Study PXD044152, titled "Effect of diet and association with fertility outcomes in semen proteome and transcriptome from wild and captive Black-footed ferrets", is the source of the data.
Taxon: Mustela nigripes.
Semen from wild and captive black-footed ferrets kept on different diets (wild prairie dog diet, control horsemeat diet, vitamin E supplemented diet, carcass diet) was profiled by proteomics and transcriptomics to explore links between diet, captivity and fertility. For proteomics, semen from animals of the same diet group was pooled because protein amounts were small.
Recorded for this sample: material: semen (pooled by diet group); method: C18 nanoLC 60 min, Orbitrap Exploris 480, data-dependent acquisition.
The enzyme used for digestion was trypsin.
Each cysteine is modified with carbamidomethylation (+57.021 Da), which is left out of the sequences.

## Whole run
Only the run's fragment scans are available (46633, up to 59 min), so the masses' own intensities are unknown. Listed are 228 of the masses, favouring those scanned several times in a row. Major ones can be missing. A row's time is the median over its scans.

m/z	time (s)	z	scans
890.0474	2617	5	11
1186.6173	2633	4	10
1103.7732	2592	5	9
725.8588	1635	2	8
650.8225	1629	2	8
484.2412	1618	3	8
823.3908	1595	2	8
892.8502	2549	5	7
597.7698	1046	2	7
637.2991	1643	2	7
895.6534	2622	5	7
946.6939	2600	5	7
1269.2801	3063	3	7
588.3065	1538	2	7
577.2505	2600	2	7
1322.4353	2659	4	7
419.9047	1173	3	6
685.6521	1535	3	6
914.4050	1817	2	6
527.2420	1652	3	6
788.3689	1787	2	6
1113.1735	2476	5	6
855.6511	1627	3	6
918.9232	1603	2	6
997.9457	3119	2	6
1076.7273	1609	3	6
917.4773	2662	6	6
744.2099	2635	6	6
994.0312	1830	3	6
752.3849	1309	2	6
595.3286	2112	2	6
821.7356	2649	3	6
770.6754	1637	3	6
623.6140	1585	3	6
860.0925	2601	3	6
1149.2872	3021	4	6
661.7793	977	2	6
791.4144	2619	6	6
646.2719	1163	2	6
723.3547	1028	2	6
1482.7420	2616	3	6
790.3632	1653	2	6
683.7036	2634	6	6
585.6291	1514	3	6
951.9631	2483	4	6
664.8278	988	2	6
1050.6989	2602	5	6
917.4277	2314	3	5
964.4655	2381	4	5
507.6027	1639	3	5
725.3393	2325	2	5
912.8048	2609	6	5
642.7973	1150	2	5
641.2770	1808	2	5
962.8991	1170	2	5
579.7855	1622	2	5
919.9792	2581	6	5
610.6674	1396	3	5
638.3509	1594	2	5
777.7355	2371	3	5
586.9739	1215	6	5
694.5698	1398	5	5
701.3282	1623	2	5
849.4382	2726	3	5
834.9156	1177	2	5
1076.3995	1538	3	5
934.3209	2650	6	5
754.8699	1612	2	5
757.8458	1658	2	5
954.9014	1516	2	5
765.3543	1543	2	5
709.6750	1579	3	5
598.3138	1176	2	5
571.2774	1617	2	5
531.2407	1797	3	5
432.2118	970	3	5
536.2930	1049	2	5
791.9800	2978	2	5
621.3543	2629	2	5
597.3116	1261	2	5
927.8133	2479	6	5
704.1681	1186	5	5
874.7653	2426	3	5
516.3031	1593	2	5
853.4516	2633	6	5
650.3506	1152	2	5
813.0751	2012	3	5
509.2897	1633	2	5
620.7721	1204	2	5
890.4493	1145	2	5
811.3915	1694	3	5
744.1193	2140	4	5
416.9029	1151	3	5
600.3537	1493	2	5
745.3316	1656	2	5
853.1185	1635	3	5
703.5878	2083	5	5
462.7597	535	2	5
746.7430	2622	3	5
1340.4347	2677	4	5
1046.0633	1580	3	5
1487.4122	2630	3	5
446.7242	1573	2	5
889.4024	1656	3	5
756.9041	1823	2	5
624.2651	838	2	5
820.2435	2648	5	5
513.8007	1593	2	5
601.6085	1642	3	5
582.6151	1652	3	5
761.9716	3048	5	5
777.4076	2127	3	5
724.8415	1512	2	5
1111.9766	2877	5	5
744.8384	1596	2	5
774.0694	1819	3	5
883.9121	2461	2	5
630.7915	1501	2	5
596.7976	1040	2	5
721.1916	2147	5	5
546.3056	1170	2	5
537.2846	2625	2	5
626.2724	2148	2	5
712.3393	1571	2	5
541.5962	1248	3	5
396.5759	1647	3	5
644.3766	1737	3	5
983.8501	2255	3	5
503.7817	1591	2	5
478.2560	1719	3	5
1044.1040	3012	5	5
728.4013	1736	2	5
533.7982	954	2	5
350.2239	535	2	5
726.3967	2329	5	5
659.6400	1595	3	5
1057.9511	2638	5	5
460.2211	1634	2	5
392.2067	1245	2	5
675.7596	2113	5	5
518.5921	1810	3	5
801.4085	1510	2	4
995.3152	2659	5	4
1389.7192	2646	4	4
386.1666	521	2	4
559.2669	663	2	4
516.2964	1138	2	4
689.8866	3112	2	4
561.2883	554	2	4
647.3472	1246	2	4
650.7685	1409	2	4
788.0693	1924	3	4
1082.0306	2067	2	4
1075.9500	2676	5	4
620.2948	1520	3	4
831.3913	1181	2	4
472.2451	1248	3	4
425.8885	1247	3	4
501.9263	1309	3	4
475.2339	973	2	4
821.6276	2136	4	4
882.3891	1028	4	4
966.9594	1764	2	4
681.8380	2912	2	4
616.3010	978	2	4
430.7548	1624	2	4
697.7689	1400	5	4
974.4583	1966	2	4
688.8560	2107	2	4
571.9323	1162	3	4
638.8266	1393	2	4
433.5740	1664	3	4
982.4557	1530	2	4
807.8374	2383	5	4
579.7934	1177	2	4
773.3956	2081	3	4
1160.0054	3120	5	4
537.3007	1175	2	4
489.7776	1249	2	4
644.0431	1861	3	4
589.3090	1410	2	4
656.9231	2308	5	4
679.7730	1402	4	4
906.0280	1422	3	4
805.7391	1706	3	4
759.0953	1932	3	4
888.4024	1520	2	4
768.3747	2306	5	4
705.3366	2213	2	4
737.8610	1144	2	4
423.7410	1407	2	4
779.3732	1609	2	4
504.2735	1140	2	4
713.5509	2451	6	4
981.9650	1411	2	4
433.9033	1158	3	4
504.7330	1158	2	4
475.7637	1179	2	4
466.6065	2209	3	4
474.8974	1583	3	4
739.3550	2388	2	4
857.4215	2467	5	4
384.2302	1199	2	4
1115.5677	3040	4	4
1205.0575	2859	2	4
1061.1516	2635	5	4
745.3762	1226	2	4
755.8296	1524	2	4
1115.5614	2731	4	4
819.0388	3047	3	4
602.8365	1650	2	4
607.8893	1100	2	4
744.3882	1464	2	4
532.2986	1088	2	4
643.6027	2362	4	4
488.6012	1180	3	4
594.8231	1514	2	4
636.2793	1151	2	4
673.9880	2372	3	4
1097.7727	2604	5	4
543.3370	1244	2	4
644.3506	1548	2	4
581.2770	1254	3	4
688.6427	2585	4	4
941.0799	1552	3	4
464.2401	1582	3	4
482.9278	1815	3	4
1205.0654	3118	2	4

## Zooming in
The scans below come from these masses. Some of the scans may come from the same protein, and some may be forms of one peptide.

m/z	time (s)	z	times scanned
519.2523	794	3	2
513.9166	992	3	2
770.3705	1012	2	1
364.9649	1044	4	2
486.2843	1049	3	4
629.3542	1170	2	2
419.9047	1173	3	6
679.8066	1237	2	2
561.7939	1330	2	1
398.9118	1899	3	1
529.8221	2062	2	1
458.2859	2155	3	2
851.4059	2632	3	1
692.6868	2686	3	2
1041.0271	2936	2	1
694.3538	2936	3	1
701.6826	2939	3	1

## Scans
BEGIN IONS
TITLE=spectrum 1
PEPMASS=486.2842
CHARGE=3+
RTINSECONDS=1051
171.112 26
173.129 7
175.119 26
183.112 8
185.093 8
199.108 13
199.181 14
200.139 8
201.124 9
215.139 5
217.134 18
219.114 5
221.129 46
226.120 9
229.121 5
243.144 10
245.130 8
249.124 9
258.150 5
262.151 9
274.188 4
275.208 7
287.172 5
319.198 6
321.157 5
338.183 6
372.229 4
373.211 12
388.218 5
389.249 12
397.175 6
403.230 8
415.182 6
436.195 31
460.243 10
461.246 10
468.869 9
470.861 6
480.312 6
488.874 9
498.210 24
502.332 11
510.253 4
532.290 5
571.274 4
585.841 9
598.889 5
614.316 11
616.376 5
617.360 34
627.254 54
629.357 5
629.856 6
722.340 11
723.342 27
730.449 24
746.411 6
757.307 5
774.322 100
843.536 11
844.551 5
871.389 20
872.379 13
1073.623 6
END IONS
Fragment annotation:
183.11  b2-NH3+
200.14  b2+
275.21  y2+
287.17  b3+
372.23  y3-NH3+
389.25  y3+
415.18  int SPTE
502.33  y4+
585.84  y10++
614.32  b6+
617.36  y5+
629.36  y11++
629.86  y11++ isotope
730.45  y6+
843.54  y7+
1073.62  y9+
Top hit: AKSPTELLDINKK
Estimated confidence: confident
Source protein: Carboxylic ester hydrolase (CES5A, M3XWF1, Mustela putorius)

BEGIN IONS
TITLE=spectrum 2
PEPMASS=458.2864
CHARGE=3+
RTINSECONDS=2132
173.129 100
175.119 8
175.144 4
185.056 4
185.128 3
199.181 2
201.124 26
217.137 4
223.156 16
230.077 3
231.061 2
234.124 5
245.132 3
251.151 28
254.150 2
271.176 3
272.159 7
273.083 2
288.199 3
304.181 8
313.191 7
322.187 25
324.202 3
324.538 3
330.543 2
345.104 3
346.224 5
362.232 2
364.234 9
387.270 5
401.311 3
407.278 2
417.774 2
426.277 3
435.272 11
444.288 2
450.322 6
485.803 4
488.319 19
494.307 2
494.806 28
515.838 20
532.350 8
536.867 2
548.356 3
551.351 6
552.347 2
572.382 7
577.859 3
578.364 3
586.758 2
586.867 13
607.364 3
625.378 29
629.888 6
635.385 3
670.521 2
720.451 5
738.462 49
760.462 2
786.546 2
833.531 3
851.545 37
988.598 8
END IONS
Fragment annotation:
173.13  a2+
175.12  y1+
185.13  int LA
201.12  b2+
223.16  int LH-CO
251.15  int LH
254.15  b3-H2O+
271.18  y2-NH3+
272.16  b3+
288.20  y2+
313.19  y5++
322.19  int ALH
364.23  int LHL
387.27  y3+
426.28  y7++
435.27  int LALH
485.80  y8-H2O++
488.32  y4+
494.81  y8++
551.35  y9++
577.86  y10-H2O++
578.36  y10-H2O++ isotope
586.87  y10++
607.36  y5-H2O+
625.38  y5+
635.39  b6+
720.45  y6-H2O+
738.46  y6+
833.53  y7-H2O+
851.55  y7+
988.60  y8+
Top hit: SLALHLLHTVLR
Estimated confidence: confident
Source protein: Carboxylic ester hydrolase (CES5A, M3XWF1, Mustela putorius)

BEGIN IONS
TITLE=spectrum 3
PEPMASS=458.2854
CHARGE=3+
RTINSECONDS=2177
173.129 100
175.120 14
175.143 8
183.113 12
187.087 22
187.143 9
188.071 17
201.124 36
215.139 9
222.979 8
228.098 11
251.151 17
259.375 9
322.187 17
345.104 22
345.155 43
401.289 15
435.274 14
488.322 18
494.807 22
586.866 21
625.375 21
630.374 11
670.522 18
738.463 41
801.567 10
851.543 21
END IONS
The same precursor as scan 2. Recurring here: scan 2's b2+, y1+, y4+, y5+, y6+, y7+, y8++ and y10++.
Fragment annotation:
173.13  a2+
175.12  y1+
183.11  b2-H2O+
201.12  b2+
251.15  int LH
322.19  int ALH
435.27  int LALH
488.32  y4+
494.81  y8++
586.87  y10++
625.38  y5+
738.46  y6+
851.54  y7+
Top hit: SLALHLLHTVLR
Estimated confidence: confident
Source protein: Carboxylic ester hydrolase (CES5A, M3XWF1, Mustela putorius)

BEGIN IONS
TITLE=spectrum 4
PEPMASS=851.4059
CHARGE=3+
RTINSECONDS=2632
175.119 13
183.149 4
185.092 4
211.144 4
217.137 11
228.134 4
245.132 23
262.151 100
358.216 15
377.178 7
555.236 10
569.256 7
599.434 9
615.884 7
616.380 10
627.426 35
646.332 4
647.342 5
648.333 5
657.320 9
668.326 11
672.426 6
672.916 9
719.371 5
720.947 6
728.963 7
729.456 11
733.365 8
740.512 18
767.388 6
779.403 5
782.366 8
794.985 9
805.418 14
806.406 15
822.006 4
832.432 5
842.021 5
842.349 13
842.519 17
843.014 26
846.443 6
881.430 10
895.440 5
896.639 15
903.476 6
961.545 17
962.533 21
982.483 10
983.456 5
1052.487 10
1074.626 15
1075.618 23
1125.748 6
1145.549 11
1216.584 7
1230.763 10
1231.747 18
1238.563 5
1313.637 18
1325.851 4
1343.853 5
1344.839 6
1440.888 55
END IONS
Fragment annotation:
657.32  y11++
767.39  y6+
842.35  b9+
895.44  y7+
982.48  y8+
1052.49  b11+
1145.55  y9+
1216.58  y10+
1238.56  b12+
1313.64  y11+
Top hit: TGDPN(+0.98)GEGLPLWPAYSQSEQYLK selected as M+1
Estimated confidence: fairly confident
Source protein: Carboxylic ester hydrolase (CES5A, M3XWF1, Mustela putorius)

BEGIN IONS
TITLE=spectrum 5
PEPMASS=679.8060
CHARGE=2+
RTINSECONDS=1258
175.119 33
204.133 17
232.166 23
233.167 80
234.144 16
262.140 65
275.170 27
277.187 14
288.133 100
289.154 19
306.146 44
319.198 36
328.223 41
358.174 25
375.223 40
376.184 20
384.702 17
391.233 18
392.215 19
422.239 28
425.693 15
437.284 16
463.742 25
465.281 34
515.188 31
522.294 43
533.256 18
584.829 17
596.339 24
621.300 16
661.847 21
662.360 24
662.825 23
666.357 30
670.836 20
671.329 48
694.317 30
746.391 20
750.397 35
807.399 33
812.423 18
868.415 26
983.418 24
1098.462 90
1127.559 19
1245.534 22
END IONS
Fragment annotation:
204.13  y2+
233.17  a2+
275.17  y3+
358.17  b3-H2O+
376.18  b3+
422.24  y4+
425.69  y8-H2O++
983.42  y9+
1098.46  y10+
1245.53  y11+
Top hit: IFDDGTCQFAGK
Estimated confidence: confident
Source protein: Choline transporter-like protein (SLC44A2, A0A8U0SC78, Mustela putorius)

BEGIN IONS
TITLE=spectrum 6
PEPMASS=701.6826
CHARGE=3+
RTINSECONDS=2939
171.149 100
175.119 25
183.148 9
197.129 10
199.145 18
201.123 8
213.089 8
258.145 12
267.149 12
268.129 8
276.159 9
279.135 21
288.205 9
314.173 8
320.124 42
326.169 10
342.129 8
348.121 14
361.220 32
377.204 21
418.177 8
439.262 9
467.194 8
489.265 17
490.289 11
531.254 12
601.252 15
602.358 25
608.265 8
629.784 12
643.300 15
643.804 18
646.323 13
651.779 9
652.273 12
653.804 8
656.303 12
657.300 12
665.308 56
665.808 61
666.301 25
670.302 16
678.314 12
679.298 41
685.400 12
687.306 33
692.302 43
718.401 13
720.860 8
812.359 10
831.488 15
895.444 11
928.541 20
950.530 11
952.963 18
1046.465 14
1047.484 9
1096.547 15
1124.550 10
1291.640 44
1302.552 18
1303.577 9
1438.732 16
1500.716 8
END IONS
Fragment annotation:
171.15  a2+
199.15  b2+
258.15  y2-H2O+
276.16  y2+
314.17  b3+
320.12  int DGF
377.20  y3+
467.19  int DGFF
490.29  y4+
646.32  y11++
718.40  y6+
831.49  y7+
895.44  y15++
928.54  y8+
952.96  y16++
1046.47  b9+
1291.64  y11+
1438.73  y12+
Top hit: VVDGFFFPDEPLDLLTEK and a sodium ion in place of a proton (+21.982 Da), position not fixed by the fragments
Estimated confidence: fairly confident
Source protein: Carboxylic ester hydrolase (CES5A, M3XWF1, Mustela putorius)

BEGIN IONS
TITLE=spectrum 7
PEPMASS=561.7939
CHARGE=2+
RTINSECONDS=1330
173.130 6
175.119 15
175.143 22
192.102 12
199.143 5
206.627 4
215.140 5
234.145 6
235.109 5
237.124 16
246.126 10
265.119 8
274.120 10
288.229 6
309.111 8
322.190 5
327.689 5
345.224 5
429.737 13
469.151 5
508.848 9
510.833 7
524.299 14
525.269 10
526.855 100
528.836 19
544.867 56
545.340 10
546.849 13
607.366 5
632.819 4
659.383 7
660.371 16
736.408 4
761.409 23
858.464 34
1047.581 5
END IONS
Fragment annotation:
175.12  y1+
237.12  a2+
265.12  b2+
345.22  y3+
429.74  y8++
545.34  y5+
660.37  y6+
761.41  y7+
858.46  y8+
Top hit: YTPTDSLGLR
Estimated confidence: confident
Source protein: Coiled-coil domain-containing protein 116 isoform X1 (CCDC116, A0A8U0MHP5, Mustela putorius)

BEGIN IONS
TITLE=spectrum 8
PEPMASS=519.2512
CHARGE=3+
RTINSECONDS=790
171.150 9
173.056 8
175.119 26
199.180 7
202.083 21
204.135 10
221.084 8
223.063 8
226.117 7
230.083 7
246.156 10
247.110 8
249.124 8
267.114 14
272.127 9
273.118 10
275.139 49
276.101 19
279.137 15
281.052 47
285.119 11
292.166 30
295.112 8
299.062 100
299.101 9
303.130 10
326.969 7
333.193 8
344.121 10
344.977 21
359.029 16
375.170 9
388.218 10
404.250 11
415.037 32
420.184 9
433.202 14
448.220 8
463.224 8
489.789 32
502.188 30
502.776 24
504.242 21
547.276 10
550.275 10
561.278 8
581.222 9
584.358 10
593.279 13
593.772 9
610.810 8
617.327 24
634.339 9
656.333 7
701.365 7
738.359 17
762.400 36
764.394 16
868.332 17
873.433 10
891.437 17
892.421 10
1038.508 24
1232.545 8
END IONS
Fragment annotation:
173.06  b2+
272.13  b3+
404.25  y3+
561.28  y10-CH4SO++
593.28  y10++
634.34  y5+
762.40  y7+
873.43  y8-H2O+
891.44  y8+
1038.51  y9+
Top hit: GDVVM(+15.99)FEGATEKEK
Estimated confidence: fairly confident
Source protein: Carboxylic ester hydrolase (CES5A, M3XWF1, Mustela putorius)

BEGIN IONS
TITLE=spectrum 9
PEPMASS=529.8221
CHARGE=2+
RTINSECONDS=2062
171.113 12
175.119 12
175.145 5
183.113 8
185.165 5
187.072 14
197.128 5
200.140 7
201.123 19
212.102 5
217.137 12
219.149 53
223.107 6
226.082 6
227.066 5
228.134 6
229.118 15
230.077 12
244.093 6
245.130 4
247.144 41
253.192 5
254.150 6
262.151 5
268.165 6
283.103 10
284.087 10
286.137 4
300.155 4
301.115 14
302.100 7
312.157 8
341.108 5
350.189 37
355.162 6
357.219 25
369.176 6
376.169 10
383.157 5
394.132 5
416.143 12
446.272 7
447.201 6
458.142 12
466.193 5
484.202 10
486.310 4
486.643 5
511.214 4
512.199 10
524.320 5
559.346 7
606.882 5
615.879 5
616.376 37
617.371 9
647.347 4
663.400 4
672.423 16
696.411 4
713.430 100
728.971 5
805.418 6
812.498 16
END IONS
Fragment annotation:
171.11  int GL
175.12  y1+
183.11  int VT-H2O
197.13  int VP
201.12  int VT
219.15  a2+
247.14  b2+
254.15  int VPG
268.17  int PGL
357.22  y7++
446.27  y4+
616.38  y6+
713.43  y7+
812.50  y8+
Top hit: FVVPGLVTAR
Estimated confidence: confident
Source protein: Carboxylic ester hydrolase (CES5A, M3XWF1, Mustela putorius)

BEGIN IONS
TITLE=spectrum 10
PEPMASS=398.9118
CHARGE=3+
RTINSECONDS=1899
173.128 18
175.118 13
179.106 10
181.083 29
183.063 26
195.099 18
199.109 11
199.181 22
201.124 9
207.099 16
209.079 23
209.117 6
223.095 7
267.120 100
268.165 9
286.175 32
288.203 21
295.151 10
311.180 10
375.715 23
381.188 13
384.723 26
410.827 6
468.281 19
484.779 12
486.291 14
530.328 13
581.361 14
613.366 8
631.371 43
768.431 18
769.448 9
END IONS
Fragment annotation:
175.12  y1+
199.18  a2+
288.20  y2+
375.72  y6-H2O++
384.72  y6++
484.78  y8++
530.33  y4+
613.37  y5-H2O+
631.37  y5+
768.43  y6+
Top hit: LISLHTLELR
Estimated confidence: confident
Source protein: Leucine-rich repeat-containing protein 23 (LRRC23, A0A8U0T1K4, Mustela putorius)

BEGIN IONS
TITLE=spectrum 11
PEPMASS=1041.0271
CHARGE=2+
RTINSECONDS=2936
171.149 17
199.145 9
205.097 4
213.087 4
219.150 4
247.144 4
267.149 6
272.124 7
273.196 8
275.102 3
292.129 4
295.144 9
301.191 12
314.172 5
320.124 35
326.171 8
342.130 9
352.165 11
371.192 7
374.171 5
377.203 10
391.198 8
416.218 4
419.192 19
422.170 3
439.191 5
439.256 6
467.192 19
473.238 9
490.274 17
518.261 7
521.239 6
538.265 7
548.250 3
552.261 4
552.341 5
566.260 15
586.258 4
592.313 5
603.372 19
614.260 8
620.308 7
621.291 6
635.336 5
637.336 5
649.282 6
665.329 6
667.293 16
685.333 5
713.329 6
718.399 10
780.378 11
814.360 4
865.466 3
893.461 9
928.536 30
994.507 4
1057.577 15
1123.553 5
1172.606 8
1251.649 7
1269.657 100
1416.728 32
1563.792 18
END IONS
Compared with scan 6, the neutral mass is about 21.99 Da lighter. Recurring here: scan 6's b2+, b3+, y3+, y6+ and y8+. Shifted by that mass, divided by the ion's charge: that scan's y11+ to 1269.66, y11++ to 635.34, y12+ to 1416.73.
Fragment annotation:
171.15  a2+
199.15  b2+
205.10  int GF
213.09  int PD
267.15  int FF-CO
272.12  int VDG
295.14  int FF
314.17  b3+
320.12  int DGF
326.17  int PLD
342.13  int PDE
352.17  int GFF
371.19  b4+
377.20  y3+
419.19  int VDGF
439.26  int PLDL
467.19  int DGFF
518.26  b5+
552.34  int PLDLL
603.37  y5+
635.34  y11++
637.34  a6+
665.33  b6+
667.29  int PDEPLD
718.40  y6+
928.54  y8+
1057.58  y9+
1172.61  y10+
1251.65  y11-H2O+
1269.66  y11+
1416.73  y12+
1563.79  y13+
Top hit: VVDGFFFPDEPLDLLTEK
Estimated confidence: confident
Source protein: Carboxylic ester hydrolase (CES5A, M3XWF1, Mustela putorius)

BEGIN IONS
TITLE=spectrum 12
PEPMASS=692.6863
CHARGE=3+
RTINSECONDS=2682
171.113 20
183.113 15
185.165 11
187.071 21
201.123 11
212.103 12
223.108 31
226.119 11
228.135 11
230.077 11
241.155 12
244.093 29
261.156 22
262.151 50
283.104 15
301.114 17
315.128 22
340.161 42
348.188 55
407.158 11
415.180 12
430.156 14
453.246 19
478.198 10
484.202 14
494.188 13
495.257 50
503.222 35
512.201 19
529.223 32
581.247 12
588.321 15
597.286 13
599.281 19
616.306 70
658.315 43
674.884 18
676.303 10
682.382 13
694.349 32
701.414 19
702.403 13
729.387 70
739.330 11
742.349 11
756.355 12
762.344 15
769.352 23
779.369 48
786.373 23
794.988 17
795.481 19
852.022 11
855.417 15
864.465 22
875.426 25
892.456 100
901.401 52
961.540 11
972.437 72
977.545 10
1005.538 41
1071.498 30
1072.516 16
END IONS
Fragment annotation:
171.11  int VA
187.07  int AD
212.10  int PN
244.09  int DQ
261.16  y2+
315.13  int ADQ
340.16  int PNQ
348.19  y3+
407.16  int DQY
453.25  b4+
495.26  y4+
503.22  int PNQY
599.28  b5-NH3+
616.31  b5+
658.32  y5+
729.39  b6+
769.35  y6-NH3+
779.37  int PNQYLY
786.37  y6+
875.43  b7-NH3+
892.46  b7+
901.40  y7+
972.44  y8+
977.55  a8+
1005.54  b8+
1071.50  y9+
Top hit: IPNQYLYLVADQYFSNK
Estimated confidence: confident
Source protein: Carboxylic ester hydrolase (CES5A, M3XWF1, Mustela putorius)

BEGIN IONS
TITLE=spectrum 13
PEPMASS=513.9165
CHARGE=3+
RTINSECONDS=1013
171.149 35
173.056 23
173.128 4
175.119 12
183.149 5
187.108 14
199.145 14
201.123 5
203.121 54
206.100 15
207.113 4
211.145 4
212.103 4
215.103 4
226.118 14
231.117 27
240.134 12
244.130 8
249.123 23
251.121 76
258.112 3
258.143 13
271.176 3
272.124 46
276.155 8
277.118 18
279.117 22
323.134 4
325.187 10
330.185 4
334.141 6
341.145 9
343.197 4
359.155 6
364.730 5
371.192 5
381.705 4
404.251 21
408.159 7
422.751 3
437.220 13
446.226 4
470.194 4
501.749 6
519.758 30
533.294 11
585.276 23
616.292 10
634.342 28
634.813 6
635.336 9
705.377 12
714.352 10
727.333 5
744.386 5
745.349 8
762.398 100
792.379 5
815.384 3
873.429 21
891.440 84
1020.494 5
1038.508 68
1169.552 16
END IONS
Relative to scan 8, the neutral mass is about 16.00 Da lighter. The peaks in common include scan 8's b2+, b3+, y3+, y5+, y7+, y8+ and y9+. Moved by the same mass, divided by the ion's charge: scan 8's y10++ to 585.28.
Fragment annotation:
171.15  int VV-CO
173.06  b2+
187.11  int DV-CO
199.15  int VV
203.12  int VM-CO
215.10  int DV
231.12  int VM
244.13  a3+
249.12  int FE-CO
251.12  int MF-CO
258.14  y2-H2O+
272.12  b3+
276.16  y2+
277.12  int FE
279.12  int MF
330.19  int VVM
334.14  int FEG
343.20  a4+
359.16  int EGAT
371.19  b4+
381.71  y7++
404.25  y3+
408.16  int MFE
437.22  y8-H2O++
446.23  y8++
519.76  y9++
533.29  y4+
585.28  y10++
634.34  y5+
634.81  y11++
705.38  y6+
744.39  y7-H2O+
762.40  y7+
873.43  y8-H2O+
891.44  y8+
1020.49  y9-H2O+
1038.51  y9+
1169.55  y10+
Top hit: GDVVMFEGATEKEK
Estimated confidence: confident
Source protein: Carboxylic ester hydrolase (CES5A, M3XWF1, Mustela putorius)

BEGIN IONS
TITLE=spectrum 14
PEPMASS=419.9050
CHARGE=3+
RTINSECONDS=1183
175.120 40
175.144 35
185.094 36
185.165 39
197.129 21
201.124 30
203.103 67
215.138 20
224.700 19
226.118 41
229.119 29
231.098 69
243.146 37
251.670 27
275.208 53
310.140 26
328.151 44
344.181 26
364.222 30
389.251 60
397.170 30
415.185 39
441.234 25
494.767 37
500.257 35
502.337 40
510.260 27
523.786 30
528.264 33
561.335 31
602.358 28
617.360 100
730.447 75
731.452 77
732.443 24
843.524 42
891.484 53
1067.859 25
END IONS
Compared with scan 1, this peptide measures about 199.14 Da lighter. Recurring here: that scan's y2+, y3+, y4+, y5+, y6+ and y7+. Moved by the same mass: that scan's b6+ to 415.19 (b4+ here).
Fragment annotation:
185.09  b2+
251.67  y4++
275.21  y2+
310.14  int PTE-H2O
328.15  int PTE
344.18  int TEL
389.25  y3+
397.17  b4-H2O+
415.19  b4+
441.23  int PTEL
502.34  y4+
510.26  b5-H2O+
528.26  b5+
617.36  y5+
730.45  y6+
843.52  y7+
Top hit: SPTELLDINKK
Estimated confidence: confident
Source protein: Carboxylic ester hydrolase (CES5A, M3XWF1, Mustela putorius)

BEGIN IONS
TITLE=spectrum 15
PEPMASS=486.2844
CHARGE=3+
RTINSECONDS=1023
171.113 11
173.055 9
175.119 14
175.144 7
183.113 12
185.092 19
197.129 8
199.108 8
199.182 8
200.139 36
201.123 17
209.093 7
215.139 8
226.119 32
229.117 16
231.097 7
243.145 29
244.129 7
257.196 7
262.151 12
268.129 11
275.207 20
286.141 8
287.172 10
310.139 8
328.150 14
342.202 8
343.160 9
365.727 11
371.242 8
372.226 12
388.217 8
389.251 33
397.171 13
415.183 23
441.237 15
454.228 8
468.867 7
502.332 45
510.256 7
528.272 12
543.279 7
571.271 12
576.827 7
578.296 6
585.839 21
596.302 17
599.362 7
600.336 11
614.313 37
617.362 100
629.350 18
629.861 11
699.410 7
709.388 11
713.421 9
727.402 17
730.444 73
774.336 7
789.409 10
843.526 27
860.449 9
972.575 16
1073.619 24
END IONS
Same precursor as scan 1 and at about the same time. The peaks in common include that scan's y3+, y4+, y5+, y6+, y7+, y9+, y10++ and y11++.
Fragment annotation:
171.11  int PT-CO
183.11  b2-NH3+
185.09  int SP
199.11  int PT
200.14  b2+
201.12  int LD-CO
229.12  int LD
231.10  int TE
243.15  int NK
257.20  y2-H2O+
268.13  int SPT-H2O
275.21  y2+
286.14  int SPT
287.17  b3+
310.14  int PTE-H2O
328.15  int PTE
342.20  int LLD
343.16  int DIN
365.73  y6++
371.24  y3-H2O+
372.23  y3-NH3+
389.25  y3+
415.18  int SPTE
441.24  int PTEL
502.33  y4+
576.83  y10-H2O++
585.84  y10++
596.30  b6-H2O+
600.34  y5-NH3+
614.31  b6+
617.36  y5+
629.35  y11++
709.39  b7-H2O+
713.42  y6-NH3+
727.40  b7+
730.44  y6+
843.53  y7+
972.58  y8+
1073.62  y9+
Top hit: AKSPTELLDINKK
Estimated confidence: confident
Source protein: Carboxylic ester hydrolase (CES5A, M3XWF1, Mustela putorius)

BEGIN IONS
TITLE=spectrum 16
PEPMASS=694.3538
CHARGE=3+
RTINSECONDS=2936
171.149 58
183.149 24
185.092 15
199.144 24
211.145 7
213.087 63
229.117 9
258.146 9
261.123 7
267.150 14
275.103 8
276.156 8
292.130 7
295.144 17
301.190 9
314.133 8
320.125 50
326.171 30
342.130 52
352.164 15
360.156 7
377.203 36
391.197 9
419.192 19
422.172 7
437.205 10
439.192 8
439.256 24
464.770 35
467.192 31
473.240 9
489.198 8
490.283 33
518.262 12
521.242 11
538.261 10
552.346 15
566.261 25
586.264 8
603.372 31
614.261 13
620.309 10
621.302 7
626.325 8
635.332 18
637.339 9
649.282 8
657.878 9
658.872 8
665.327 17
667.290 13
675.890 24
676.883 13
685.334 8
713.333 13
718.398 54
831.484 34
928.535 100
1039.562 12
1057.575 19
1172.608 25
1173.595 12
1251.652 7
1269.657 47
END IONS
Same neutral mass as scan 11, at another charge and at about the same time. Shared peaks include that scan's y3+, y5+, y6+, y8+, y9+, y10+, y11+ and y11++.
Fragment annotation:
171.15  a2+
183.15  int PL-CO
185.09  int PD-CO
199.14  b2+
211.15  int PL
213.09  int PD
229.12  int LD
258.15  y2-H2O+
267.15  int FF-CO
276.16  y2+
295.14  int FF
320.13  int DGF
326.17  int PLD
342.13  int PDE
352.16  int GFF
360.16  int FPD
377.20  y3+
419.19  int VDGF
439.26  int PLDL
464.77  y8++
467.19  int DGFF
489.20  int FPDE
490.28  y4+
518.26  b5+
603.37  y5+
626.33  y11-H2O++
635.33  y11++
637.34  a6+
665.33  b6+
667.29  int PDEPLD
718.40  y6+
831.48  y7+
928.54  y8+
1039.56  y9-H2O+
1057.58  y9+
1172.61  y10+
1251.65  y11-H2O+
1269.66  y11+
Top hit: VVDGFFFPDEPLDLLTEK
Estimated confidence: confident
Source protein: Carboxylic ester hydrolase (CES5A, M3XWF1, Mustela putorius)

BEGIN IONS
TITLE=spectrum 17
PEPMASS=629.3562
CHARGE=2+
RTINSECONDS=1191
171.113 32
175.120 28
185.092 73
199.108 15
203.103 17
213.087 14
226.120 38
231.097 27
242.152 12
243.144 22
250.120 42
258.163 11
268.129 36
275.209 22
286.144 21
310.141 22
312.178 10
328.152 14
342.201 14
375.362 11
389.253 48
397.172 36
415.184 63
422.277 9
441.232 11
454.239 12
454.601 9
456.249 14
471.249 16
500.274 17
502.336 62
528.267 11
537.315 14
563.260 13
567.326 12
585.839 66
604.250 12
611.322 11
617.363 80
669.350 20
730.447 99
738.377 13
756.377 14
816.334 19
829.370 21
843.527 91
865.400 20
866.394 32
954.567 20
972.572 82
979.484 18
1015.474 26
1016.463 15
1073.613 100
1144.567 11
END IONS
Same neutral mass as scan 14, at another charge and at about the same time. The peaks in common include scan 14's b4+, b5+, y2+, y3+, y4+, y5+, y6+ and y7+.
Fragment annotation:
171.11  int PT-CO
185.09  b2+
199.11  int PT
203.10  int TE-CO
213.09  int TE-H2O
231.10  int TE
243.14  int NK
268.13  b3-H2O+
275.21  y2+
286.14  b3+
310.14  int PTE-H2O
328.15  int PTE
342.20  int LLD
389.25  y3+
397.17  b4-H2O+
415.18  b4+
441.23  int PTEL
456.25  int LDIN
471.25  int ELLD
500.27  a5+
502.34  y4+
528.27  b5+
537.32  y9++
585.84  y10++
617.36  y5+
669.35  int PTELLD
730.45  y6+
738.38  b7-H2O+
756.38  b7+
843.53  y7+
954.57  y8-H2O+
972.57  y8+
1073.61  y9+
Top hit: SPTELLDINKK
Estimated confidence: confident
Source protein: Carboxylic ester hydrolase (CES5A, M3XWF1, Mustela putorius)

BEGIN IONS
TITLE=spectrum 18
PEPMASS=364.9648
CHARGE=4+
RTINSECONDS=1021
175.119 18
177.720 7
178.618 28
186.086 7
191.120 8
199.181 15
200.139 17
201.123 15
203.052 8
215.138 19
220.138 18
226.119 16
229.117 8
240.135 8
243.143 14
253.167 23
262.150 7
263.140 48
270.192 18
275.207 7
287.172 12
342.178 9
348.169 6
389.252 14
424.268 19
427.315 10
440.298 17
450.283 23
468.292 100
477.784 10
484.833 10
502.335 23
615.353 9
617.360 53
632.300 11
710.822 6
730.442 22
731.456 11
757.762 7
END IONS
Same neutral mass as scan 1, at another charge and at about the same time. The peaks in common include that scan's b2+, b3+, y2+, y3+, y4+, y5+ and y6+.
Fragment annotation:
200.14  b2+
243.14  b5++
275.21  y2+
287.17  b3+
389.25  y3+
477.78  y8-H2O++
502.34  y4+
617.36  y5+
730.44  y6+
Top hit: AKSPTELLDINKK
Estimated confidence: confident
Source protein: Carboxylic ester hydrolase (CES5A, M3XWF1, Mustela putorius)

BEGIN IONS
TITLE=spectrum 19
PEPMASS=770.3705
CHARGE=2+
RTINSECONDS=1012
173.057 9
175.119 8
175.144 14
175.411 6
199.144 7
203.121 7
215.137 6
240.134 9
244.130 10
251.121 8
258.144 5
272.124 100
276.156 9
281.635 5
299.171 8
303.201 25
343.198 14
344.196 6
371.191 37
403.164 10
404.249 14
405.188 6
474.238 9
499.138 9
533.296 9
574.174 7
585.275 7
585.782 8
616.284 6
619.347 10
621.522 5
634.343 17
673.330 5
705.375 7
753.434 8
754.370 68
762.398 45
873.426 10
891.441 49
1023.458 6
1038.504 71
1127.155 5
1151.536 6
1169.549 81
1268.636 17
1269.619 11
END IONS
The same neutral mass as scan 13, in a different charge state and at about the same time. Recurring here: scan 13's y4+, y5+, y6+, y7+, y8+, y9+, y10+ and y10++.
Fragment annotation:
173.06  b2+
199.14  int VV
244.13  a3+
258.14  y2-H2O+
272.12  b3+
276.16  y2+
343.20  a4+
371.19  b4+
404.25  y3+
533.30  y4+
585.28  y10++
634.34  y5+
705.38  y6+
762.40  y7+
873.43  y8-H2O+
891.44  y8+
1038.50  y9+
1151.54  y10-H2O+
1169.55  y10+
1268.64  y11+
Top hit: GDVVMFEGATEKEK
Estimated confidence: confident
Source protein: Carboxylic ester hydrolase (CES5A, M3XWF1, Mustela putorius)

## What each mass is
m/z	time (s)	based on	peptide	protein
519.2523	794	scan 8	GDVVM(+15.99)FEGATEKEK	CES5A
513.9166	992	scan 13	GDVVMFEGATEKEK	CES5A
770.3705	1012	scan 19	GDVVMFEGATEKEK	CES5A
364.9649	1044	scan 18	AKSPTELLDINKK	CES5A
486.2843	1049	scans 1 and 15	AKSPTELLDINKK	CES5A
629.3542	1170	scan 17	SPTELLDINKK	CES5A
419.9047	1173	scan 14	SPTELLDINKK	CES5A
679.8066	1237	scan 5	IFDDGTCQFAGK	SLC44A2
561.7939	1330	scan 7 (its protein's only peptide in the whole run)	YTPTDSLGLR	CCDC116 (rests on one peptide)
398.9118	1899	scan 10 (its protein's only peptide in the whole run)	LISLHTLELR	LRRC23 (rests on one peptide)
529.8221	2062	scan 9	FVVPGLVTAR	CES5A
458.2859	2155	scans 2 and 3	SLALHLLHTVLR	CES5A
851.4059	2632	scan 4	TGDPN(+0.98)GEGLPLWPAYSQSEQYLK selected as M+1	CES5A
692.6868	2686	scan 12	IPNQYLYLVADQYFSNK	CES5A
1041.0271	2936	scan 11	VVDGFFFPDEPLDLLTEK	CES5A
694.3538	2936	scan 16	VVDGFFFPDEPLDLLTEK	CES5A
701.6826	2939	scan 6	VVDGFFFPDEPLDLLTEK, carrying a sodium ion in place of a proton (+21.982 Da) at an undetermined site	CES5A

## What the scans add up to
- Scans 1, 2, 3, 4, 6, 8, 9, 11, 12, 13, 14, 15, 16, 17, 18 and 19: 8 peptides of Carboxylic ester hydrolase (CES5A, M3XWF1, Mustela putorius). These scans cover residues 294-306, 313-330, 365-393, 412-421, 469-482 and 498-520 of its 574 residues.